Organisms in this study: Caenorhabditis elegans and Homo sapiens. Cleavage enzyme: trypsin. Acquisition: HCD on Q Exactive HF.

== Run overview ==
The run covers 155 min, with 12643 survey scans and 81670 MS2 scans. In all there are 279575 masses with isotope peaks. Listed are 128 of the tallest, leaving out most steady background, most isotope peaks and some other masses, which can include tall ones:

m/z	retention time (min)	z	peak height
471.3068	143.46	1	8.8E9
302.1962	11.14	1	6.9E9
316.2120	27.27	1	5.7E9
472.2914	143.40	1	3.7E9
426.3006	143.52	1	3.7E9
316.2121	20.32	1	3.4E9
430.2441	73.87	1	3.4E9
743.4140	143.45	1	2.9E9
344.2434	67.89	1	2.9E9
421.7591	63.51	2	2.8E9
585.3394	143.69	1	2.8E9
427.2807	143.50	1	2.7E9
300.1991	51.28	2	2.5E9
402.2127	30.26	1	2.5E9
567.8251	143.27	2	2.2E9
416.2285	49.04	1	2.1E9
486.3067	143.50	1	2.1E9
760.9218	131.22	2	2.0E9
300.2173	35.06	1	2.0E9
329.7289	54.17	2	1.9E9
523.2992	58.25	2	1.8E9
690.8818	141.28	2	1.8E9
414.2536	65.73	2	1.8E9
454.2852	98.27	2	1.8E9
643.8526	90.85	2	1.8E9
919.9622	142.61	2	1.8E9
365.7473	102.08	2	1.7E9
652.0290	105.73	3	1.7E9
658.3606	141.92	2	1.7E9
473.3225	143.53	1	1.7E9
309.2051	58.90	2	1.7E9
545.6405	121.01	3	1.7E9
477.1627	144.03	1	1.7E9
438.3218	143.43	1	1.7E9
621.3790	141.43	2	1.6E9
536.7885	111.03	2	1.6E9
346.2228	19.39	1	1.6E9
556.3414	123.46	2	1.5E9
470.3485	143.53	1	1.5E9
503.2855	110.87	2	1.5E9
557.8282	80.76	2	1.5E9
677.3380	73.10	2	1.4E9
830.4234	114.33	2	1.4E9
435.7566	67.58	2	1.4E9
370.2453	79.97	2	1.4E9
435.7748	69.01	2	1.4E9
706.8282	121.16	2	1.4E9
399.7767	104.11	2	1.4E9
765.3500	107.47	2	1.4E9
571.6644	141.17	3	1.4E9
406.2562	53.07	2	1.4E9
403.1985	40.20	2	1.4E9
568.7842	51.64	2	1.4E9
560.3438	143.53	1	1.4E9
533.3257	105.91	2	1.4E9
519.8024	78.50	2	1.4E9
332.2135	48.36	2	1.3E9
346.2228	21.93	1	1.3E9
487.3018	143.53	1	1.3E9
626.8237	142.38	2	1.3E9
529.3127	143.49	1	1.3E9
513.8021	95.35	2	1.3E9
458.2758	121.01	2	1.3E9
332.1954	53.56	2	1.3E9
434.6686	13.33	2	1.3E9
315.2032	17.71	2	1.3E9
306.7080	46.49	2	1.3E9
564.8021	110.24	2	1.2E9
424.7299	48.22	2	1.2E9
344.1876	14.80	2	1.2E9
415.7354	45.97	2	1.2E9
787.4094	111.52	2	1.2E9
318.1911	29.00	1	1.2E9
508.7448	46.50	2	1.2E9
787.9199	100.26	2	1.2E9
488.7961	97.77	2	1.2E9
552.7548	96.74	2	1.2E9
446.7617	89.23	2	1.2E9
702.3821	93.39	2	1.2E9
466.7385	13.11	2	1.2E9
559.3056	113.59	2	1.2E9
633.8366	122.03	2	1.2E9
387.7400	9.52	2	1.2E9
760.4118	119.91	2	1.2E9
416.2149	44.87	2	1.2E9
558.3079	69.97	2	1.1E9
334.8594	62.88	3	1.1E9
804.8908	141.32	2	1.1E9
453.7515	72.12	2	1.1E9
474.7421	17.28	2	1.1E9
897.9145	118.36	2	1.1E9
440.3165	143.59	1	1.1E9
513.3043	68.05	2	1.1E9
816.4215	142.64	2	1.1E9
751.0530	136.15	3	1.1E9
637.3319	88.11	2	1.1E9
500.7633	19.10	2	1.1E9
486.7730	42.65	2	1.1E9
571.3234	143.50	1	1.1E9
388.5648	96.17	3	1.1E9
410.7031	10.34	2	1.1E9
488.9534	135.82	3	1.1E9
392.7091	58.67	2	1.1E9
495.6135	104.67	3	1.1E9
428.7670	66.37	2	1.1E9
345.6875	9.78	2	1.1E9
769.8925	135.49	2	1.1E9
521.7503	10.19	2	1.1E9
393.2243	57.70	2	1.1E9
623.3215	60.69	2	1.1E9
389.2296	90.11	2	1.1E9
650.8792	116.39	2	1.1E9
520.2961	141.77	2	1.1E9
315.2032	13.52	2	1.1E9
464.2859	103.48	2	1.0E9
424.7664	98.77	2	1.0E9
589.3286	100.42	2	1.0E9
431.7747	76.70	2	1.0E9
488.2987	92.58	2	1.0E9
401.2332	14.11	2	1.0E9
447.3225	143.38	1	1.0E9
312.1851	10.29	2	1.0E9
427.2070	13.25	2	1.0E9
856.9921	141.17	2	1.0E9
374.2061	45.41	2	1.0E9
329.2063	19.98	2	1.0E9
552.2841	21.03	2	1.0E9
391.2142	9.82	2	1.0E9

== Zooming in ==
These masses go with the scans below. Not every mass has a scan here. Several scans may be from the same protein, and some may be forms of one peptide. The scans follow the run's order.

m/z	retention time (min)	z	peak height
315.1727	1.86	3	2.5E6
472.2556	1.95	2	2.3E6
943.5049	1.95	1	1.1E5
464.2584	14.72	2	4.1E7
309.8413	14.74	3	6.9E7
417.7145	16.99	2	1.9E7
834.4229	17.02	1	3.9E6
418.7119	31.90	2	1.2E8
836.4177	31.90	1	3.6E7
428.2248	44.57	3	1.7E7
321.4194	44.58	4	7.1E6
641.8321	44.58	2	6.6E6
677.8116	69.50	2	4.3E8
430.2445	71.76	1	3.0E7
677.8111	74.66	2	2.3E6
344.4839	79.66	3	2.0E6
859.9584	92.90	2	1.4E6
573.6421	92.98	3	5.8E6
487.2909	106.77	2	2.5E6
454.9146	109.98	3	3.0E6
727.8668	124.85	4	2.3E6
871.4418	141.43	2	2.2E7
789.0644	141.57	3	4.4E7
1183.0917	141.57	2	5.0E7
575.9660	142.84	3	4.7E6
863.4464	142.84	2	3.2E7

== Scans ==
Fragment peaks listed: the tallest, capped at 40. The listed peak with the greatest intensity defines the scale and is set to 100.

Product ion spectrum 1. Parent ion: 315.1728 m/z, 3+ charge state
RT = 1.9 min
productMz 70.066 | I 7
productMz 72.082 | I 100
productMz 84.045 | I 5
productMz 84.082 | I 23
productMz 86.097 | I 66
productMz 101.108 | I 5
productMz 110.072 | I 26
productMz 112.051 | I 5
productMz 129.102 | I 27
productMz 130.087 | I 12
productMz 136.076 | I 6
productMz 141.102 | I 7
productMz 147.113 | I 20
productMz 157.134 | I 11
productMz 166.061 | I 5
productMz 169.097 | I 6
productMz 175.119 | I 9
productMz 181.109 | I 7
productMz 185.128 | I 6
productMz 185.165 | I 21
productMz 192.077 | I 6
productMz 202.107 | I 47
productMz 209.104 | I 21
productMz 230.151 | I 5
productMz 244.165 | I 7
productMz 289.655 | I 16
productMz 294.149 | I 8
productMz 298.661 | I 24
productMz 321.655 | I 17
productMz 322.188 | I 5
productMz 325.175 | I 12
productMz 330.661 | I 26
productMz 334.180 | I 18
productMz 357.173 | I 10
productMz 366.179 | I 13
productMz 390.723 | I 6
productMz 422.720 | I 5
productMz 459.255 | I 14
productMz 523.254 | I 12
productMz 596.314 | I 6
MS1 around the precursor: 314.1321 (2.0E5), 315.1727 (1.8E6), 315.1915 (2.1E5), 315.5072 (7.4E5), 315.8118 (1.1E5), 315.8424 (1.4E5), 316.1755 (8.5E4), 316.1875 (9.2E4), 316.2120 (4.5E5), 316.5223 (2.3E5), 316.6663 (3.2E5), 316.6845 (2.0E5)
Top hit: VIAHTQM(+15.99)K
Confidence: very strong
Labelled peaks:
72.082 → imm(V)
84.045 → imm(Q-NH3)
84.082 → imm(K-NH3)
86.097 → imm(L/I)
101.108 → imm(K)
110.072 → imm(H)
129.102 → y1-H2O
130.087 → y1-NH3
147.113 → y1
157.134 → int. IA-CO
181.109 → int. AH-CO
185.128 → int. IA
185.165 → a2
209.104 → int. AH
230.151 → y2-CH4SO
294.149 → y2
298.661 → y5-CH4SO++
321.655 → y5-H2O++
322.188 → int. IAH
330.661 → y5++
334.180 → y6-CH4SO++
357.173 → y6-H2O++
366.179 → y6++
390.723 → y7-CH4SO++
422.720 → y7++
459.255 → y4-CH4SO
523.254 → y4
596.314 → y5-CH4SO

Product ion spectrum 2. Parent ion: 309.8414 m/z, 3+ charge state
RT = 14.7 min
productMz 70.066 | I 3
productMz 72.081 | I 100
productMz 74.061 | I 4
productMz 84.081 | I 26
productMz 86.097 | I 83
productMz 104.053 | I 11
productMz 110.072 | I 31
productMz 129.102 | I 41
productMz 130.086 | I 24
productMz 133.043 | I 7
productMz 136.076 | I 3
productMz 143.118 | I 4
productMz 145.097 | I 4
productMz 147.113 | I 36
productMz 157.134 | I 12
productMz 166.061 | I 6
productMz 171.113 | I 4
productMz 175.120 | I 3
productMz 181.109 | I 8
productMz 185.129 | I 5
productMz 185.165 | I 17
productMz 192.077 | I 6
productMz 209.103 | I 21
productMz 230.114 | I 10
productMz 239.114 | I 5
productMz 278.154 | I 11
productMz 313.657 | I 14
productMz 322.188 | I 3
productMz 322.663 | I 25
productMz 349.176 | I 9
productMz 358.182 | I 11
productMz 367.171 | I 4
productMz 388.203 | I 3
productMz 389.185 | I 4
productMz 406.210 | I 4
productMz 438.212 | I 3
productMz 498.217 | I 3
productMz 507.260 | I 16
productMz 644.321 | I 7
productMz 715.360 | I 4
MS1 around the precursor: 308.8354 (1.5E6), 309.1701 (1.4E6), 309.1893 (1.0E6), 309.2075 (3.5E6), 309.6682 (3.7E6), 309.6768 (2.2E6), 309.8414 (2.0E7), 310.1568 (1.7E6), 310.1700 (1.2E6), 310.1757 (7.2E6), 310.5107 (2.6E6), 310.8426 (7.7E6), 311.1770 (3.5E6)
Against scan 1, this peptide measures about 15.99 Da lighter. The peaks in common include scan 1's y1. Moved by the same mass, divided by the ion's charge: that scan's y2 to 278.154, y4 to 507.260, y5++ to 322.663, y6++ to 358.182.
Top hit: VIAHTQMK
Confidence: very strong
Labelled peaks:
72.081 → imm(V)
74.061 → y1++
84.081 → imm(K-NH3)
86.097 → imm(L/I)
104.053 → imm(M)
110.072 → imm(H)
129.102 → y1-H2O
130.086 → y1-NH3
147.113 → y1
157.134 → int. IA-CO
181.109 → int. AH-CO
185.129 → int. IA
185.165 → a2
209.103 → int. AH
230.114 → int. TQ
239.114 → int. HT
278.154 → y2
313.657 → y5-H2O++
322.188 → int. IAH
322.663 → y5++
349.176 → y6-H2O++
358.182 → y6++
367.171 → int. HTQ
388.203 → y3-H2O
389.185 → y3-NH3
406.210 → y3
438.212 → int. AHTQ
498.217 → int. HTQM
507.260 → y4
644.321 → y5
715.360 → y6

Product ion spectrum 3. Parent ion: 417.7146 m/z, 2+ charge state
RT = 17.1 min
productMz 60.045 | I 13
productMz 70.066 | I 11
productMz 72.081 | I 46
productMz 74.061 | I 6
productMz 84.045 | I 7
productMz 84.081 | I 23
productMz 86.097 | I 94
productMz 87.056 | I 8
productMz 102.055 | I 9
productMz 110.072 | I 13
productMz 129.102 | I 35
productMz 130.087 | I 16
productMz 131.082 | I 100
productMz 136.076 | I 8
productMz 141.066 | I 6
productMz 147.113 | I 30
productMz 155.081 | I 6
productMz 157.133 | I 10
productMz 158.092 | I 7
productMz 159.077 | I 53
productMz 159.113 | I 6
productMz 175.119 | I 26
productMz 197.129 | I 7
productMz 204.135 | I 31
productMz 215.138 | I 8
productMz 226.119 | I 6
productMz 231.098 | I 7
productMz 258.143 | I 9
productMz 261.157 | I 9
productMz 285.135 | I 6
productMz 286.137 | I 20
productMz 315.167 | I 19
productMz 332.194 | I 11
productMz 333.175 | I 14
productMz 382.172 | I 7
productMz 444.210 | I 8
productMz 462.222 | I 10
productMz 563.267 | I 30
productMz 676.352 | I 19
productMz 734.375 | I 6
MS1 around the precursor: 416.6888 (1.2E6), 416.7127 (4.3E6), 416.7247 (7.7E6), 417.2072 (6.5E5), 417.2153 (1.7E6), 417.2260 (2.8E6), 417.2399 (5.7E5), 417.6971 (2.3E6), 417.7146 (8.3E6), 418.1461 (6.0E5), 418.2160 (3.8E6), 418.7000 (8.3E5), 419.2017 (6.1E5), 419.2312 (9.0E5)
Top hit: SALTEEGK
Confidence: very strong
Labelled peaks:
60.045 → a1
74.061 → imm(T)
84.045 → imm(E-H2O)
84.081 → imm(K-NH3)
86.097 → imm(L/I)
102.055 → imm(E)
129.102 → y1-H2O
130.087 → y1-NH3
131.082 → a2
141.066 → b2-H2O
147.113 → y1
159.077 → b2
197.129 → int. LT-H2O
204.135 → y2
215.138 → int. LT
231.098 → int. TE
315.167 → y3-H2O
333.175 → y3
444.210 → y4-H2O
462.222 → y4
563.267 → y5
676.352 → y6

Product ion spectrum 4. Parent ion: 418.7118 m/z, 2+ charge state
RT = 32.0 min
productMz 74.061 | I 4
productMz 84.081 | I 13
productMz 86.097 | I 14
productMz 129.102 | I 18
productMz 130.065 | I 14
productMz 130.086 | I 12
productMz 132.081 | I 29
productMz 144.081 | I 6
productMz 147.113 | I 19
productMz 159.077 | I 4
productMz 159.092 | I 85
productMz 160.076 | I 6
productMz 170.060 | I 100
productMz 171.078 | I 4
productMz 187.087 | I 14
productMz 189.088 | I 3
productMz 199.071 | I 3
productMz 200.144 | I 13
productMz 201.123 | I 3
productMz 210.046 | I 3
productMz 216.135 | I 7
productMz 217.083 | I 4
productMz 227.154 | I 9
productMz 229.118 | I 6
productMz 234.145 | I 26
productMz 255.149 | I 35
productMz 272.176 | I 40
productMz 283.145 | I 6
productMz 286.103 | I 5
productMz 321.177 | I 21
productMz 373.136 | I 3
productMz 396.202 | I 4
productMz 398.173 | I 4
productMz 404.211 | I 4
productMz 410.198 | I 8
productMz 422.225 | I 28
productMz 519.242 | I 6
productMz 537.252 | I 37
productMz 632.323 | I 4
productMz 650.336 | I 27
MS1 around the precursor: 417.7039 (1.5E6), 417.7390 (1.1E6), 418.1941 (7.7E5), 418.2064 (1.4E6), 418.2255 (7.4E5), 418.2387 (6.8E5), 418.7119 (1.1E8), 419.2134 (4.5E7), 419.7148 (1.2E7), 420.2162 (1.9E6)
Top hit: WIDTSSK
Confidence: very strong
Labelled peaks:
74.061 → imm(T)
84.081 → imm(K-NH3)
86.097 → imm(L/I)
129.102 → y1-H2O
130.086 → y1-NH3
147.113 → y1
159.092 → imm(W)
171.078 → int. TS-H2O
189.088 → int. TS
199.071 → int. DT-H2O
201.123 → int. ID-CO
216.135 → y2-H2O
217.083 → int. DT
229.118 → int. ID
234.145 → y2
272.176 → a2
321.177 → y3
404.211 → y4-H2O
410.198 → precursor-NH3++
422.225 → y4
519.242 → y5-H2O
537.252 → y5
632.323 → y6-H2O
650.336 → y6

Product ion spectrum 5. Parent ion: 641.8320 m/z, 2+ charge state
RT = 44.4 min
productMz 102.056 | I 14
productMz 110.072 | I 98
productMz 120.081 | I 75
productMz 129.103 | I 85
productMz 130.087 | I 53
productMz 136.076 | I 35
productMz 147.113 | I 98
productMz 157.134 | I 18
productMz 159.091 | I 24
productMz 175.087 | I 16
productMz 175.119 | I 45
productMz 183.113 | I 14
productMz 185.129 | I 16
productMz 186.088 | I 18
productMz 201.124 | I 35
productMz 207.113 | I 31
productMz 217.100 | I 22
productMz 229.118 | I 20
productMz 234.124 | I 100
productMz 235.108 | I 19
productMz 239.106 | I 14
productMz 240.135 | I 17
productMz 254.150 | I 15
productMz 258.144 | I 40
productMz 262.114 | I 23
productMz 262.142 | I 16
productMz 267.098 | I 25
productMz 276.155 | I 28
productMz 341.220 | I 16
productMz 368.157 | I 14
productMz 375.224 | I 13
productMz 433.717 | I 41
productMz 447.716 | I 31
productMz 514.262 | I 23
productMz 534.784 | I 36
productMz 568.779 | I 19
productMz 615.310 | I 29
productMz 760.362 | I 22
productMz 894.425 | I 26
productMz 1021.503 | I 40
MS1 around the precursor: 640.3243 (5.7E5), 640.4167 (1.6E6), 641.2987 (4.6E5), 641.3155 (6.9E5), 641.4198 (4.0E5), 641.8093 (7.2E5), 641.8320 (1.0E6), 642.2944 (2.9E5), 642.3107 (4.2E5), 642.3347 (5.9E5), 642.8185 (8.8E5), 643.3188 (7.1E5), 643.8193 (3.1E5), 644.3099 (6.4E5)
Top hit: VDWAREHLEK
Confidence: strong
Labelled peaks:
102.056 → imm(E)
110.072 → imm(H)
129.103 → y1-H2O
130.087 → y1-NH3
147.113 → y1
159.091 → imm(W)
258.144 → y2-H2O
276.155 → y2
447.716 → b7++
534.784 → y8++
568.779 → b9++
894.425 → b7

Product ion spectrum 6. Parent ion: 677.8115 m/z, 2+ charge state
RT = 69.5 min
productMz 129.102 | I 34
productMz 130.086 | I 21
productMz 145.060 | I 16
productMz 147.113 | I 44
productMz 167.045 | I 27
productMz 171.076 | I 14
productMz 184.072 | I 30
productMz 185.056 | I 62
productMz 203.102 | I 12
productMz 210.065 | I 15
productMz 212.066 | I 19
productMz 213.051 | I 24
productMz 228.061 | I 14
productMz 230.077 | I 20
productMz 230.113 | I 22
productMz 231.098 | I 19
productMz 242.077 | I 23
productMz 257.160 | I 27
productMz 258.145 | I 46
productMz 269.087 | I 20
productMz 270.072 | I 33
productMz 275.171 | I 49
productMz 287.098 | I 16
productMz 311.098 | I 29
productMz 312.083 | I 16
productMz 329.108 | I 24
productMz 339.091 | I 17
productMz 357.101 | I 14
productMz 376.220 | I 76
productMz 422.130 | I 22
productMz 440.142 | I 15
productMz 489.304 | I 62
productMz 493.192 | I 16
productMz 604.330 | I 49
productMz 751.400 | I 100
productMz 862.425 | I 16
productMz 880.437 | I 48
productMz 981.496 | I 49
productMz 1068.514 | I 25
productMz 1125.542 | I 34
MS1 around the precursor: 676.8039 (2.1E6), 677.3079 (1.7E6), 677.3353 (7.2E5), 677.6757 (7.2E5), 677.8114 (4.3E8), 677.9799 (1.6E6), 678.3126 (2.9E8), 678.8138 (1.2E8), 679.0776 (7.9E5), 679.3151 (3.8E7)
Top hit: NN(+0.98)GSTEFDLTQK
Confidence: moderate
Alternative assignments: N(+0.98)NGSTEFDLTQK - very weak
The doubt is over which residue is modified.
Labelled peaks for the first candidate:
129.102 → y1-H2O
130.086 → y1-NH3
145.060 → int. GS
147.113 → y1
203.102 → int. TE-CO
212.066 → b2-H2O
213.051 → b2-NH3
230.077 → b2
230.113 → int. TQ
231.098 → int. TE
257.160 → y2-H2O
258.145 → y2-NH3
269.087 → b3-H2O
270.072 → b3-NH3
275.171 → y2
287.098 → b3
357.101 → b4-NH3
376.220 → y3
489.304 → y4
493.192 → int. TEFD
604.330 → y5
751.400 → y6
862.425 → y7-H2O
880.437 → y7
981.496 → y8
1068.514 → y9
1125.542 → y10

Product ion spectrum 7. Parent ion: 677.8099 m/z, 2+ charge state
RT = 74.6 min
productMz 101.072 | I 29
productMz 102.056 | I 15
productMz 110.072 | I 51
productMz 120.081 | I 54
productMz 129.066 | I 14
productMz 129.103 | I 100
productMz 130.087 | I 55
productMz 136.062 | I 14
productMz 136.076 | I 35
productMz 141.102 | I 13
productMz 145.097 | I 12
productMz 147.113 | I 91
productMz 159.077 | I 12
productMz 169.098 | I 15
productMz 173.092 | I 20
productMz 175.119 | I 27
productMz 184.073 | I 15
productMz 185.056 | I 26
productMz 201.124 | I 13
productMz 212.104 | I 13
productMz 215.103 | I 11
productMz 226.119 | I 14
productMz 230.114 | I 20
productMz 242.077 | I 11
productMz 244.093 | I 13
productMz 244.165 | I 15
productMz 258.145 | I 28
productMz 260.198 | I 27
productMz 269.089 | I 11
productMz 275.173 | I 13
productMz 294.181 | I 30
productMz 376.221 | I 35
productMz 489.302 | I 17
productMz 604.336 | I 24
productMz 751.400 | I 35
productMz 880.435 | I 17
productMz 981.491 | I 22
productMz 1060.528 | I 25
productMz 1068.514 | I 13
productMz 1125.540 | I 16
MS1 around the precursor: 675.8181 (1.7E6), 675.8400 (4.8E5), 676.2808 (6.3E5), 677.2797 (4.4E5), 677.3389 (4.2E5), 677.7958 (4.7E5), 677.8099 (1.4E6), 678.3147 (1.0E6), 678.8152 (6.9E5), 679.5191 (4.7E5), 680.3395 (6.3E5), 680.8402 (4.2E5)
Top hit: NN(+0.98)GSTEFDLTQK
Confidence: strong
Alternative assignments: N(+0.98)NGSTEFDLTQK - very weak
The doubt is over which residue is modified.
Labelled peaks for the first candidate:
101.072 → imm(Q)
102.056 → imm(E)
120.081 → imm(F)
129.103 → y1-H2O
130.087 → y1-NH3
147.113 → y1
212.104 → int. TQ-H2O
230.114 → int. TQ
258.145 → y2-NH3
269.089 → b3-H2O
275.173 → y2
376.221 → y3
489.302 → y4
604.336 → y5
751.400 → y6
880.435 → y7
981.491 → y8
1068.514 → y9
1125.540 → y10

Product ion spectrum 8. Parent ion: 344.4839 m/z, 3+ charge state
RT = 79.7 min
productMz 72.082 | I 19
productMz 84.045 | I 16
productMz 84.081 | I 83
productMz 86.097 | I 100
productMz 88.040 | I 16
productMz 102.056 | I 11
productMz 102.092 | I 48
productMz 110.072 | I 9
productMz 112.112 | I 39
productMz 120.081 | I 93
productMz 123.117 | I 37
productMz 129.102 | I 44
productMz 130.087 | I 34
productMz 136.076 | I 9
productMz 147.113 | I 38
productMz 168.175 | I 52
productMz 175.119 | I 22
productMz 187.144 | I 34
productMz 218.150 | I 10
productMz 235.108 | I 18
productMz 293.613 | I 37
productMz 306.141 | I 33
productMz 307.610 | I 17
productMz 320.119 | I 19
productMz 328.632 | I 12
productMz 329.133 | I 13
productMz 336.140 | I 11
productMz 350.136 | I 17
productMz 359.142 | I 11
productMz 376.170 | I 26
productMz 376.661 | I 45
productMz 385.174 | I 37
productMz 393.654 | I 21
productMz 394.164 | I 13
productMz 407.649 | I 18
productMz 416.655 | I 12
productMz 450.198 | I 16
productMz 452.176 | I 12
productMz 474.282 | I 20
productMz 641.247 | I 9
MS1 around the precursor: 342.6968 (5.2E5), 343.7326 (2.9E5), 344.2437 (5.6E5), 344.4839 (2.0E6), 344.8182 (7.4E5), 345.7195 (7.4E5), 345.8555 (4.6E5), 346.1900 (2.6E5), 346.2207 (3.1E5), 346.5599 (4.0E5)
Top hit: DFLAEAEAK, carrying a calcium ion in place of two protons (+37.947 Da) at an undetermined site
Confidence: strong
Labelled peaks:
84.045 → imm(E-H2O)
84.081 → imm(K-NH3)
86.097 → imm(L/I)
88.040 → a1
102.056 → imm(E)
120.081 → imm(F)
129.102 → y1-H2O
130.087 → y1-NH3
147.113 → y1
218.150 → y2
235.108 → a2
306.141 → y8+++
320.119 → y6-NH3++
328.632 → y6++
376.170 → y7-H2O++
376.661 → y7-NH3++
385.174 → y7++
450.198 → y8-NH3++

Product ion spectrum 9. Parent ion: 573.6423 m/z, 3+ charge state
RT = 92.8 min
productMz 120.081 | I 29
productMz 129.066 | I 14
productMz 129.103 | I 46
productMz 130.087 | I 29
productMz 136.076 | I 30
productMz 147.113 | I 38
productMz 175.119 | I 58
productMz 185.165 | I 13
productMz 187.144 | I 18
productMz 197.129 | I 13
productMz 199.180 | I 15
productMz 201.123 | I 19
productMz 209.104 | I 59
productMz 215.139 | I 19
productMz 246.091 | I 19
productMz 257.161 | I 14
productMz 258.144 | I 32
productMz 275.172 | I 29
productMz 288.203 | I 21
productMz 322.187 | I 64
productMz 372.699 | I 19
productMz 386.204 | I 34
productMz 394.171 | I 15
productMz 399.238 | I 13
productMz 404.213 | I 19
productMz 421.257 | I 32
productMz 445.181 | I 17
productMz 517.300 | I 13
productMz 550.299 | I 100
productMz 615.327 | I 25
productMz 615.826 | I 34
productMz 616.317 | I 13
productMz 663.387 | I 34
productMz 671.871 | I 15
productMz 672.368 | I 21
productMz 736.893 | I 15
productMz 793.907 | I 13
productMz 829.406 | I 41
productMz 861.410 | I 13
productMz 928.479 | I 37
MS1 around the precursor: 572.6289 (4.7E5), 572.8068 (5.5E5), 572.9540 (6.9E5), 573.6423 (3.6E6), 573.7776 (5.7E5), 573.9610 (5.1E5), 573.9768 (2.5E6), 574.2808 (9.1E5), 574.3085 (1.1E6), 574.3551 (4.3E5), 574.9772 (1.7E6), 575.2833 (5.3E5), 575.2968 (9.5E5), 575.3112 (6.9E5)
Top hit: AHLVEIQVN(-17.03)GGTIEQK
Confidence: moderate
Labelled peaks:
129.103 → y1-H2O
130.087 → y1-NH3
147.113 → y1
187.144 → int. TI-CO
197.129 → int. TI-H2O
209.104 → b2
215.139 → int. TI
257.161 → y2-H2O
258.144 → y2-NH3
275.172 → y2
322.187 → b3
386.204 → y3-H2O
404.213 → y3
421.257 → b4
517.300 → y4
550.299 → b5
663.387 → b6
829.406 → y8
928.479 → y9

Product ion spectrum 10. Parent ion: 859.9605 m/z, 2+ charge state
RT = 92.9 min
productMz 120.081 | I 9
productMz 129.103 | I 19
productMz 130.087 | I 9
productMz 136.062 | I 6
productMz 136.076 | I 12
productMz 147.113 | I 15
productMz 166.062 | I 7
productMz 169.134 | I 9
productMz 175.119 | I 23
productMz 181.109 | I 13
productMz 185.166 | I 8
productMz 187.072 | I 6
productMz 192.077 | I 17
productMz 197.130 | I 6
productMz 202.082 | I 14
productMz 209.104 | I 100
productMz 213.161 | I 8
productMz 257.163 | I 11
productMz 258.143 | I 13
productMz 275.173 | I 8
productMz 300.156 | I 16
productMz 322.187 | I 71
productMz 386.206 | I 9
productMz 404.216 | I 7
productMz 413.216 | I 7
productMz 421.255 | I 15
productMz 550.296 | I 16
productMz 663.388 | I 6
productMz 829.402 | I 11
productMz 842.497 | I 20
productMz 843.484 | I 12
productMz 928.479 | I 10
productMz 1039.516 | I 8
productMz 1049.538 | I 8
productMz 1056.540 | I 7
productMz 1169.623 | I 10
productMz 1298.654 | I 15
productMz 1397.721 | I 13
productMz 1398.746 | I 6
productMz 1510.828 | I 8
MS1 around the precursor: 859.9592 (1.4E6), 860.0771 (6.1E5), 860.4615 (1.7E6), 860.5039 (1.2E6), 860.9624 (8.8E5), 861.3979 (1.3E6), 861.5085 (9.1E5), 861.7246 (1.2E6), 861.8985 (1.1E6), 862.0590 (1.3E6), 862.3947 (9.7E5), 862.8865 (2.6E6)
Top hit: AHLVEIQVN(-17.03)GGTIEQK
Confidence: moderate
Labelled peaks:
129.103 → y1-H2O
130.087 → y1-NH3
147.113 → y1
181.109 → a2
185.166 → int. LV-CO
209.104 → b2
213.161 → int. LV
257.163 → y2-H2O
258.143 → y2-NH3
275.173 → y2
322.187 → b3
386.206 → y3-H2O
404.216 → y3
421.255 → b4
550.296 → b5
663.388 → b6
829.402 → y8
928.479 → y9
1039.516 → y10-NH3
1056.540 → y10
1169.623 → y11
1298.654 → y12
1397.721 → y13
1510.828 → y14

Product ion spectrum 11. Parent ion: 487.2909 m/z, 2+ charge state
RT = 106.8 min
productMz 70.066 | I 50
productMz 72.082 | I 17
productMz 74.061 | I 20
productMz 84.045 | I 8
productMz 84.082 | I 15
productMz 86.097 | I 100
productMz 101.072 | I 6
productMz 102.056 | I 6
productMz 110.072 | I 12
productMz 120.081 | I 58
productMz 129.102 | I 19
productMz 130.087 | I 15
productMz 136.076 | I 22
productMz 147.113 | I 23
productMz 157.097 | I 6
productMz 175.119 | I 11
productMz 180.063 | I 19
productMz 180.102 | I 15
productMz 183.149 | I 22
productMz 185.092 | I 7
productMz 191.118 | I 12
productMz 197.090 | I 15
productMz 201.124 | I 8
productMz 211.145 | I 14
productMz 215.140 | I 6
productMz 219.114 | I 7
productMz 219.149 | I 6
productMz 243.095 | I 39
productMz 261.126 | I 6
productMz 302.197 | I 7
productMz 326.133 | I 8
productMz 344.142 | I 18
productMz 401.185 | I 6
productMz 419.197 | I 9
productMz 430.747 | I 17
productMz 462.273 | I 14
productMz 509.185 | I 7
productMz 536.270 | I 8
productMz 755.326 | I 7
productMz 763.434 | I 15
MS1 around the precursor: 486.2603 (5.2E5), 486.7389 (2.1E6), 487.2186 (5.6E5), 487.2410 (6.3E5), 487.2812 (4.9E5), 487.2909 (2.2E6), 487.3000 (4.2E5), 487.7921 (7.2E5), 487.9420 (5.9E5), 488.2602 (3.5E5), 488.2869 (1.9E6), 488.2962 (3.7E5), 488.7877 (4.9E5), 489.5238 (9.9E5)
Top hit: IPSLTPFAK
Confidence: very strong
Labelled peaks:
70.066 → imm(P)
74.061 → imm(T)
84.082 → imm(K-NH3)
86.097 → imm(L/I)
120.081 → imm(F)
129.102 → y1-H2O
130.087 → y1-NH3
147.113 → y1
157.097 → int. PS-CO
183.149 → a2
185.092 → int. PS
191.118 → int. FA-CO
201.124 → y2-NH3
211.145 → b2
215.140 → int. LT
219.114 → int. FA
430.747 → y8++
462.273 → y4
763.434 → y7

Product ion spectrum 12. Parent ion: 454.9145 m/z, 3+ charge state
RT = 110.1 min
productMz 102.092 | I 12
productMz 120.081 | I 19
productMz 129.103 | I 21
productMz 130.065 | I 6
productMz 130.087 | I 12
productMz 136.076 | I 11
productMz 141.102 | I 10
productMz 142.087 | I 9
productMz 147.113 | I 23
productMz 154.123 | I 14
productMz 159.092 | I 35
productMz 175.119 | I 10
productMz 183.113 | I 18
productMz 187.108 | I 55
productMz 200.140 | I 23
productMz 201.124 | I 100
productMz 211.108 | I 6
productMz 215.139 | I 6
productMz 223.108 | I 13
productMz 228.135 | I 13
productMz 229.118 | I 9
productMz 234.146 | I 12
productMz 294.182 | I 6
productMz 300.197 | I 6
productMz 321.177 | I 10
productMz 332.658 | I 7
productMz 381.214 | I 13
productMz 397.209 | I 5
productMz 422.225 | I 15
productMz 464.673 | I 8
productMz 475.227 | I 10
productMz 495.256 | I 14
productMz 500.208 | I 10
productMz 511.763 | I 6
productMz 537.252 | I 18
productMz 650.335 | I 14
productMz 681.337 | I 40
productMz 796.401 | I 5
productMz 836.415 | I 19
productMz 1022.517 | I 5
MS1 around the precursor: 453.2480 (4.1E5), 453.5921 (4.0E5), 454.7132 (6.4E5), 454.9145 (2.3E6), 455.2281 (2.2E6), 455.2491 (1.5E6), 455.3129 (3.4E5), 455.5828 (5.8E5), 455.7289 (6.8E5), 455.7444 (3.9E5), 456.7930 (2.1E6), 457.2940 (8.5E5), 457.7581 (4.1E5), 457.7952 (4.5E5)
Against scan 4, the neutral mass is about 526.31 Da heavier. The peaks in common include scan 4's y1, y2, y3, y4, y5 and y6.
Top hit: INLK(+58.01)WIDTSSK
Confidence: moderate
Labelled peaks:
129.103 → y1-H2O
130.087 → y1-NH3
147.113 → y1
159.092 → imm(W)
200.140 → a2
211.108 → b2-NH3
228.135 → b2
234.146 → y2
321.177 → y3
422.225 → y4
511.763 → y8++
537.252 → y5
650.335 → y6
836.415 → y7
1022.517 → y8

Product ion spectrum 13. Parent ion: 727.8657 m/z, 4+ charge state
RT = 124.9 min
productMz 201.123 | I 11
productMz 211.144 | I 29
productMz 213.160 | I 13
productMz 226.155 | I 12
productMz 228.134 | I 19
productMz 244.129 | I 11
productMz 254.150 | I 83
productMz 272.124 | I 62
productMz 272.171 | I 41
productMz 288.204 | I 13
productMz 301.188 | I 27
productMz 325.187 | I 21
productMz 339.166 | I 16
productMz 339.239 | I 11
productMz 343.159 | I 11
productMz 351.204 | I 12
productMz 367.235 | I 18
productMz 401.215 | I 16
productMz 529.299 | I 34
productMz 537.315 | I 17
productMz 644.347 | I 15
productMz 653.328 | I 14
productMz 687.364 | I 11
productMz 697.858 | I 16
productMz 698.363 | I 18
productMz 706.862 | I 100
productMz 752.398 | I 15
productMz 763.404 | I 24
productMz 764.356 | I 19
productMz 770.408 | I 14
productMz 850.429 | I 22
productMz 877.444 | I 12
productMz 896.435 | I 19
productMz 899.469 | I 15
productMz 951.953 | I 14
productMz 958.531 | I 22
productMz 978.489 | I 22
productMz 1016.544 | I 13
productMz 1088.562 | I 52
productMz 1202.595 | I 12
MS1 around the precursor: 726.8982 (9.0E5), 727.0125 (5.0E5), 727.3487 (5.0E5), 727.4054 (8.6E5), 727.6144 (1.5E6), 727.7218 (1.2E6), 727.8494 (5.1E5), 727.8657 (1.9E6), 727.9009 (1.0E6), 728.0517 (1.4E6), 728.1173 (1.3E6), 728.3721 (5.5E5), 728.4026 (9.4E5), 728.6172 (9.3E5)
Top hit: QVQVDTVFAQDEM(+15.99)IDTIGVTRGHGFK isolated at M+1
Confidence: weak
Labelled peaks:
228.134 → b2
339.166 → b3-NH3
351.204 → y3
644.347 → y12++
653.328 → b6-H2O
752.398 → b7-H2O
770.408 → b7
896.435 → y16++
899.469 → b8-H2O
951.953 → y17-NH3++
958.531 → y9

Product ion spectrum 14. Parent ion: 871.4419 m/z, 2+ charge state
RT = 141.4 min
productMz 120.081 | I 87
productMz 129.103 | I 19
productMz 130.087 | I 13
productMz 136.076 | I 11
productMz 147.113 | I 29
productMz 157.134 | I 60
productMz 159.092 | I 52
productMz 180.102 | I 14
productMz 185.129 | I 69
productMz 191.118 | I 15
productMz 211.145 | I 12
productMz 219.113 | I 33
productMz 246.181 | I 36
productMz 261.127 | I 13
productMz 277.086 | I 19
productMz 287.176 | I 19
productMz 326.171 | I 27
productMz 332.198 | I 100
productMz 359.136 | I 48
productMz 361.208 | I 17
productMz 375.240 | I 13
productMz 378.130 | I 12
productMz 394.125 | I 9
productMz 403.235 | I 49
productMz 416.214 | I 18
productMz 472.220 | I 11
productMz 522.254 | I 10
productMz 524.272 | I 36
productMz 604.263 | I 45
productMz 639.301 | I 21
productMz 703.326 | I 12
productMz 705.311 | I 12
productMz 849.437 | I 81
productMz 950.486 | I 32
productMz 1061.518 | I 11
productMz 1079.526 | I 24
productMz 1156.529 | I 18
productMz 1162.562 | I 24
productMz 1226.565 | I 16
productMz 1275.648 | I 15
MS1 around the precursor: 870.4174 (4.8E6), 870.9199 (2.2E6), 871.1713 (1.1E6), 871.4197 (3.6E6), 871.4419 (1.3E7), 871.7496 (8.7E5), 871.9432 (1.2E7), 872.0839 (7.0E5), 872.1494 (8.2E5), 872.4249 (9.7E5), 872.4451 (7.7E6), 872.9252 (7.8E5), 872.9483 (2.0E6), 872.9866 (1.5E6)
Top hit: AIFALM(+15.99)ETPLDYDVK
Confidence: very strong
Labelled peaks:
120.081 → imm(F)
129.103 → y1-H2O
130.087 → y1-NH3
136.076 → imm(Y)
147.113 → y1
157.134 → a2
185.129 → b2
191.118 → int. FA-CO
211.145 → int. PL
219.113 → int. FA
246.181 → y2
261.127 → int. LM(+15.99)
277.086 → int. M(+15.99)E
326.171 → int. PLD
332.198 → b3
361.208 → y3
375.240 → a4
394.125 → int. DYD
403.235 → b4
416.214 → y7-H2O++
524.272 → y4
604.263 → int. PLDYD
639.301 → y5
703.326 → int. PLDYDV
849.437 → y7
950.486 → y8
1061.518 → y9-H2O
1079.526 → y9
1162.562 → y10-CH4SO
1226.565 → y10
1275.648 → y11-CH4SO

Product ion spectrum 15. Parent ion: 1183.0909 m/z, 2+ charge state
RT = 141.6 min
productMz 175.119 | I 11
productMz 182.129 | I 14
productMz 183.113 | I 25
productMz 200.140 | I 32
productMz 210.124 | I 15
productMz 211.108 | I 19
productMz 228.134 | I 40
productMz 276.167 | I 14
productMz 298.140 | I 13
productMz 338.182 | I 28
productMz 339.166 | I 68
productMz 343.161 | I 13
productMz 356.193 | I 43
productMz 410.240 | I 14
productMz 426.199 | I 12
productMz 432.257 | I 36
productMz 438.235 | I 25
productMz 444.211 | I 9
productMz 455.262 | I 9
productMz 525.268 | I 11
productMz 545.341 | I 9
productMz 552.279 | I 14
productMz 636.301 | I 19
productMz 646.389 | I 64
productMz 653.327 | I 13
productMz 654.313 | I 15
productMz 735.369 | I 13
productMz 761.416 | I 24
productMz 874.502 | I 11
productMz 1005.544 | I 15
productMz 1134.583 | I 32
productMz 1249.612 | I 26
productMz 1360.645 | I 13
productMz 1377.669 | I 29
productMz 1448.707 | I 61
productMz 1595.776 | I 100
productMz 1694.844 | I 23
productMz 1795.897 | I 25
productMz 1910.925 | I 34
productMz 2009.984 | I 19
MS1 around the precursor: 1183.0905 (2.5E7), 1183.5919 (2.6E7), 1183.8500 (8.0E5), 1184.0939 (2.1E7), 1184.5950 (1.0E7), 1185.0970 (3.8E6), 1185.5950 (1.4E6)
Top hit: QVQVDTVFAQDEMIDTIGVTR
Confidence: very strong
Labelled peaks:
175.119 → y1
200.140 → a2
210.124 → b2-H2O
211.108 → b2-NH3
228.134 → b2
276.167 → y2
338.182 → b3-H2O
339.166 → b3-NH3
343.161 → int. QVD
356.193 → b3
432.257 → y4
438.235 → b4-NH3
444.211 → int. QVDT
455.262 → b4
545.341 → y5
552.279 → b5-H2O
646.389 → y6
653.327 → b6-H2O
654.313 → b6-NH3
761.416 → y7
874.502 → y8
1005.544 → y9
1134.583 → y10
1249.612 → y11
1360.645 → b12
1377.669 → y12
1448.707 → y13
1595.776 → y14
1694.844 → y15
1795.897 → y16
1910.925 → y17
2009.984 → y18

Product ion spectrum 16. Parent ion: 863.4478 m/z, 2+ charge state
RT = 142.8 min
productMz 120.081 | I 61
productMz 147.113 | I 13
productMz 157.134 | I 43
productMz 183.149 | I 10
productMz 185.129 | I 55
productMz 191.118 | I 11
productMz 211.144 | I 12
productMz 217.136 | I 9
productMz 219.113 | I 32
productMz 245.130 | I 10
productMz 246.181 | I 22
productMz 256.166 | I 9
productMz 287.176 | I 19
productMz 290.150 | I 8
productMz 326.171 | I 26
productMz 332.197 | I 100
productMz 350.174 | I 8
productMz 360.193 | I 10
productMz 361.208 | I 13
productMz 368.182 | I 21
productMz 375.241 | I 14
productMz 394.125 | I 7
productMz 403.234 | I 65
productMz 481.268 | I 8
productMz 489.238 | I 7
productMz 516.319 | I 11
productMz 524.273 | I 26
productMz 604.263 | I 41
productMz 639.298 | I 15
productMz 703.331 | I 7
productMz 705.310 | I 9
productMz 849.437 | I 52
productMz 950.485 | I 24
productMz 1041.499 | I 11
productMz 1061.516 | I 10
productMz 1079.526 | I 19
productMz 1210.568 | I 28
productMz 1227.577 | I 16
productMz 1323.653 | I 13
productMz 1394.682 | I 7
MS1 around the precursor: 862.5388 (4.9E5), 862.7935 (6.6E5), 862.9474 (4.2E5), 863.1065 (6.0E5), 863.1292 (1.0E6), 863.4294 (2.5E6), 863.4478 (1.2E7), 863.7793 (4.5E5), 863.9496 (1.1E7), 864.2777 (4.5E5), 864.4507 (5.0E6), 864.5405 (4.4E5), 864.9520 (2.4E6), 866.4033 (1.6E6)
Relative to scan 14, the neutral mass is about 15.99 Da lighter. The peaks in common include that scan's y1, y2, y3, y4, y5, y7, y8 and y9. Shifted by that mass: scan 14's y10 to 1210.568.
Top hit: AIFALMETPLDYDVK
Confidence: very strong
Labelled peaks:
120.081 → imm(F)
147.113 → y1
157.134 → a2
183.149 → int. PL-CO
185.129 → b2
191.118 → int. FA-CO
211.144 → int. PL
217.136 → int. LM-CO
219.113 → int. FA
245.130 → int. LM
246.181 → y2
326.171 → int. PLD
332.197 → b3
361.208 → y3
375.241 → a4
394.125 → int. DYD
403.234 → b4
489.238 → int. PLDY
516.319 → b5
524.273 → y4
604.263 → int. PLDYD
639.298 → y5
703.331 → int. PLDYDV
849.437 → y7
950.485 → y8
1061.516 → y9-H2O
1079.526 → y9
1210.568 → y10
1323.653 → y11
1394.682 → y12

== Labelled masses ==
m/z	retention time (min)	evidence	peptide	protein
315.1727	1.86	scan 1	VIAHTQM(+15.99)K	rpl-3
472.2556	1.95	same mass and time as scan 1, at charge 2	VIAHTQM(+15.99)K	rpl-3
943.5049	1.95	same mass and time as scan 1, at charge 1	VIAHTQM(+15.99)K	rpl-3
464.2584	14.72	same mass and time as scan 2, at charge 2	VIAHTQMK	rpl-3
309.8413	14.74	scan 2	VIAHTQMK	rpl-3
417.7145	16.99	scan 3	SALTEEGK	rpl-3
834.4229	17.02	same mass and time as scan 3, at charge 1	SALTEEGK	rpl-3
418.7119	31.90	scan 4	WIDTSSK	rpl-3
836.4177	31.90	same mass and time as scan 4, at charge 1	WIDTSSK	rpl-3
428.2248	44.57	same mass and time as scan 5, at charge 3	VDWAREHLEK	rpl-3
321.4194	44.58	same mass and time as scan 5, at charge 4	VDWAREHLEK	rpl-3
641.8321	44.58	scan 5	VDWAREHLEK	rpl-3
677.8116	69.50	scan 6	NN(+0.98)GSTEFDLTQK (site uncertain)	rpl-3
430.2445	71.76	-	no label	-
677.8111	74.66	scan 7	NN(+0.98)GSTEFDLTQK (site uncertain)	rpl-3
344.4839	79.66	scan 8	DFLAEAEAK, carrying a calcium ion in place of two protons (+37.947 Da) at an undetermined site	rpl-3
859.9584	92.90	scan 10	AHLVEIQVN(-17.03)GGTIEQK (uncertain)	rpl-3, if the peptide is right
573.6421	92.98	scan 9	AHLVEIQVN(-17.03)GGTIEQK (uncertain)	rpl-3, if the peptide is right
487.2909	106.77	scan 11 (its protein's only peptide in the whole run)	IPSLTPFAK	ugt-5 (rests on one peptide)
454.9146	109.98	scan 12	INLK(+58.01)WIDTSSK (uncertain)	rpl-3, if the peptide is right
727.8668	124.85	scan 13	QVQVDTVFAQDEM(+15.99)IDTIGVTRGHGFK isolated at M+1 (uncertain)	rpl-3, if the peptide is right
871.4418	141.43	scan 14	AIFALM(+15.99)ETPLDYDVK	nex-1
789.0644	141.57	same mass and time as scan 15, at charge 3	QVQVDTVFAQDEMIDTIGVTR	rpl-3
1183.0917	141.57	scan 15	QVQVDTVFAQDEMIDTIGVTR	rpl-3
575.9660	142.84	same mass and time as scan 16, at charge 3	AIFALMETPLDYDVK	nex-1
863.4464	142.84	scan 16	AIFALMETPLDYDVK	nex-1

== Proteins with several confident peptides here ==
- Scans 1, 2, 3, 4, 5, 6, 7, 8 and 15: 7 peptides of Large ribosomal subunit protein uL3 (rpl-3, P50880). These scans cover residues 162-169, 194-224, 290-309, 364-370 and 392-400 of its 401 residues. Scans 9, 10, 12 and 13 may belong here too.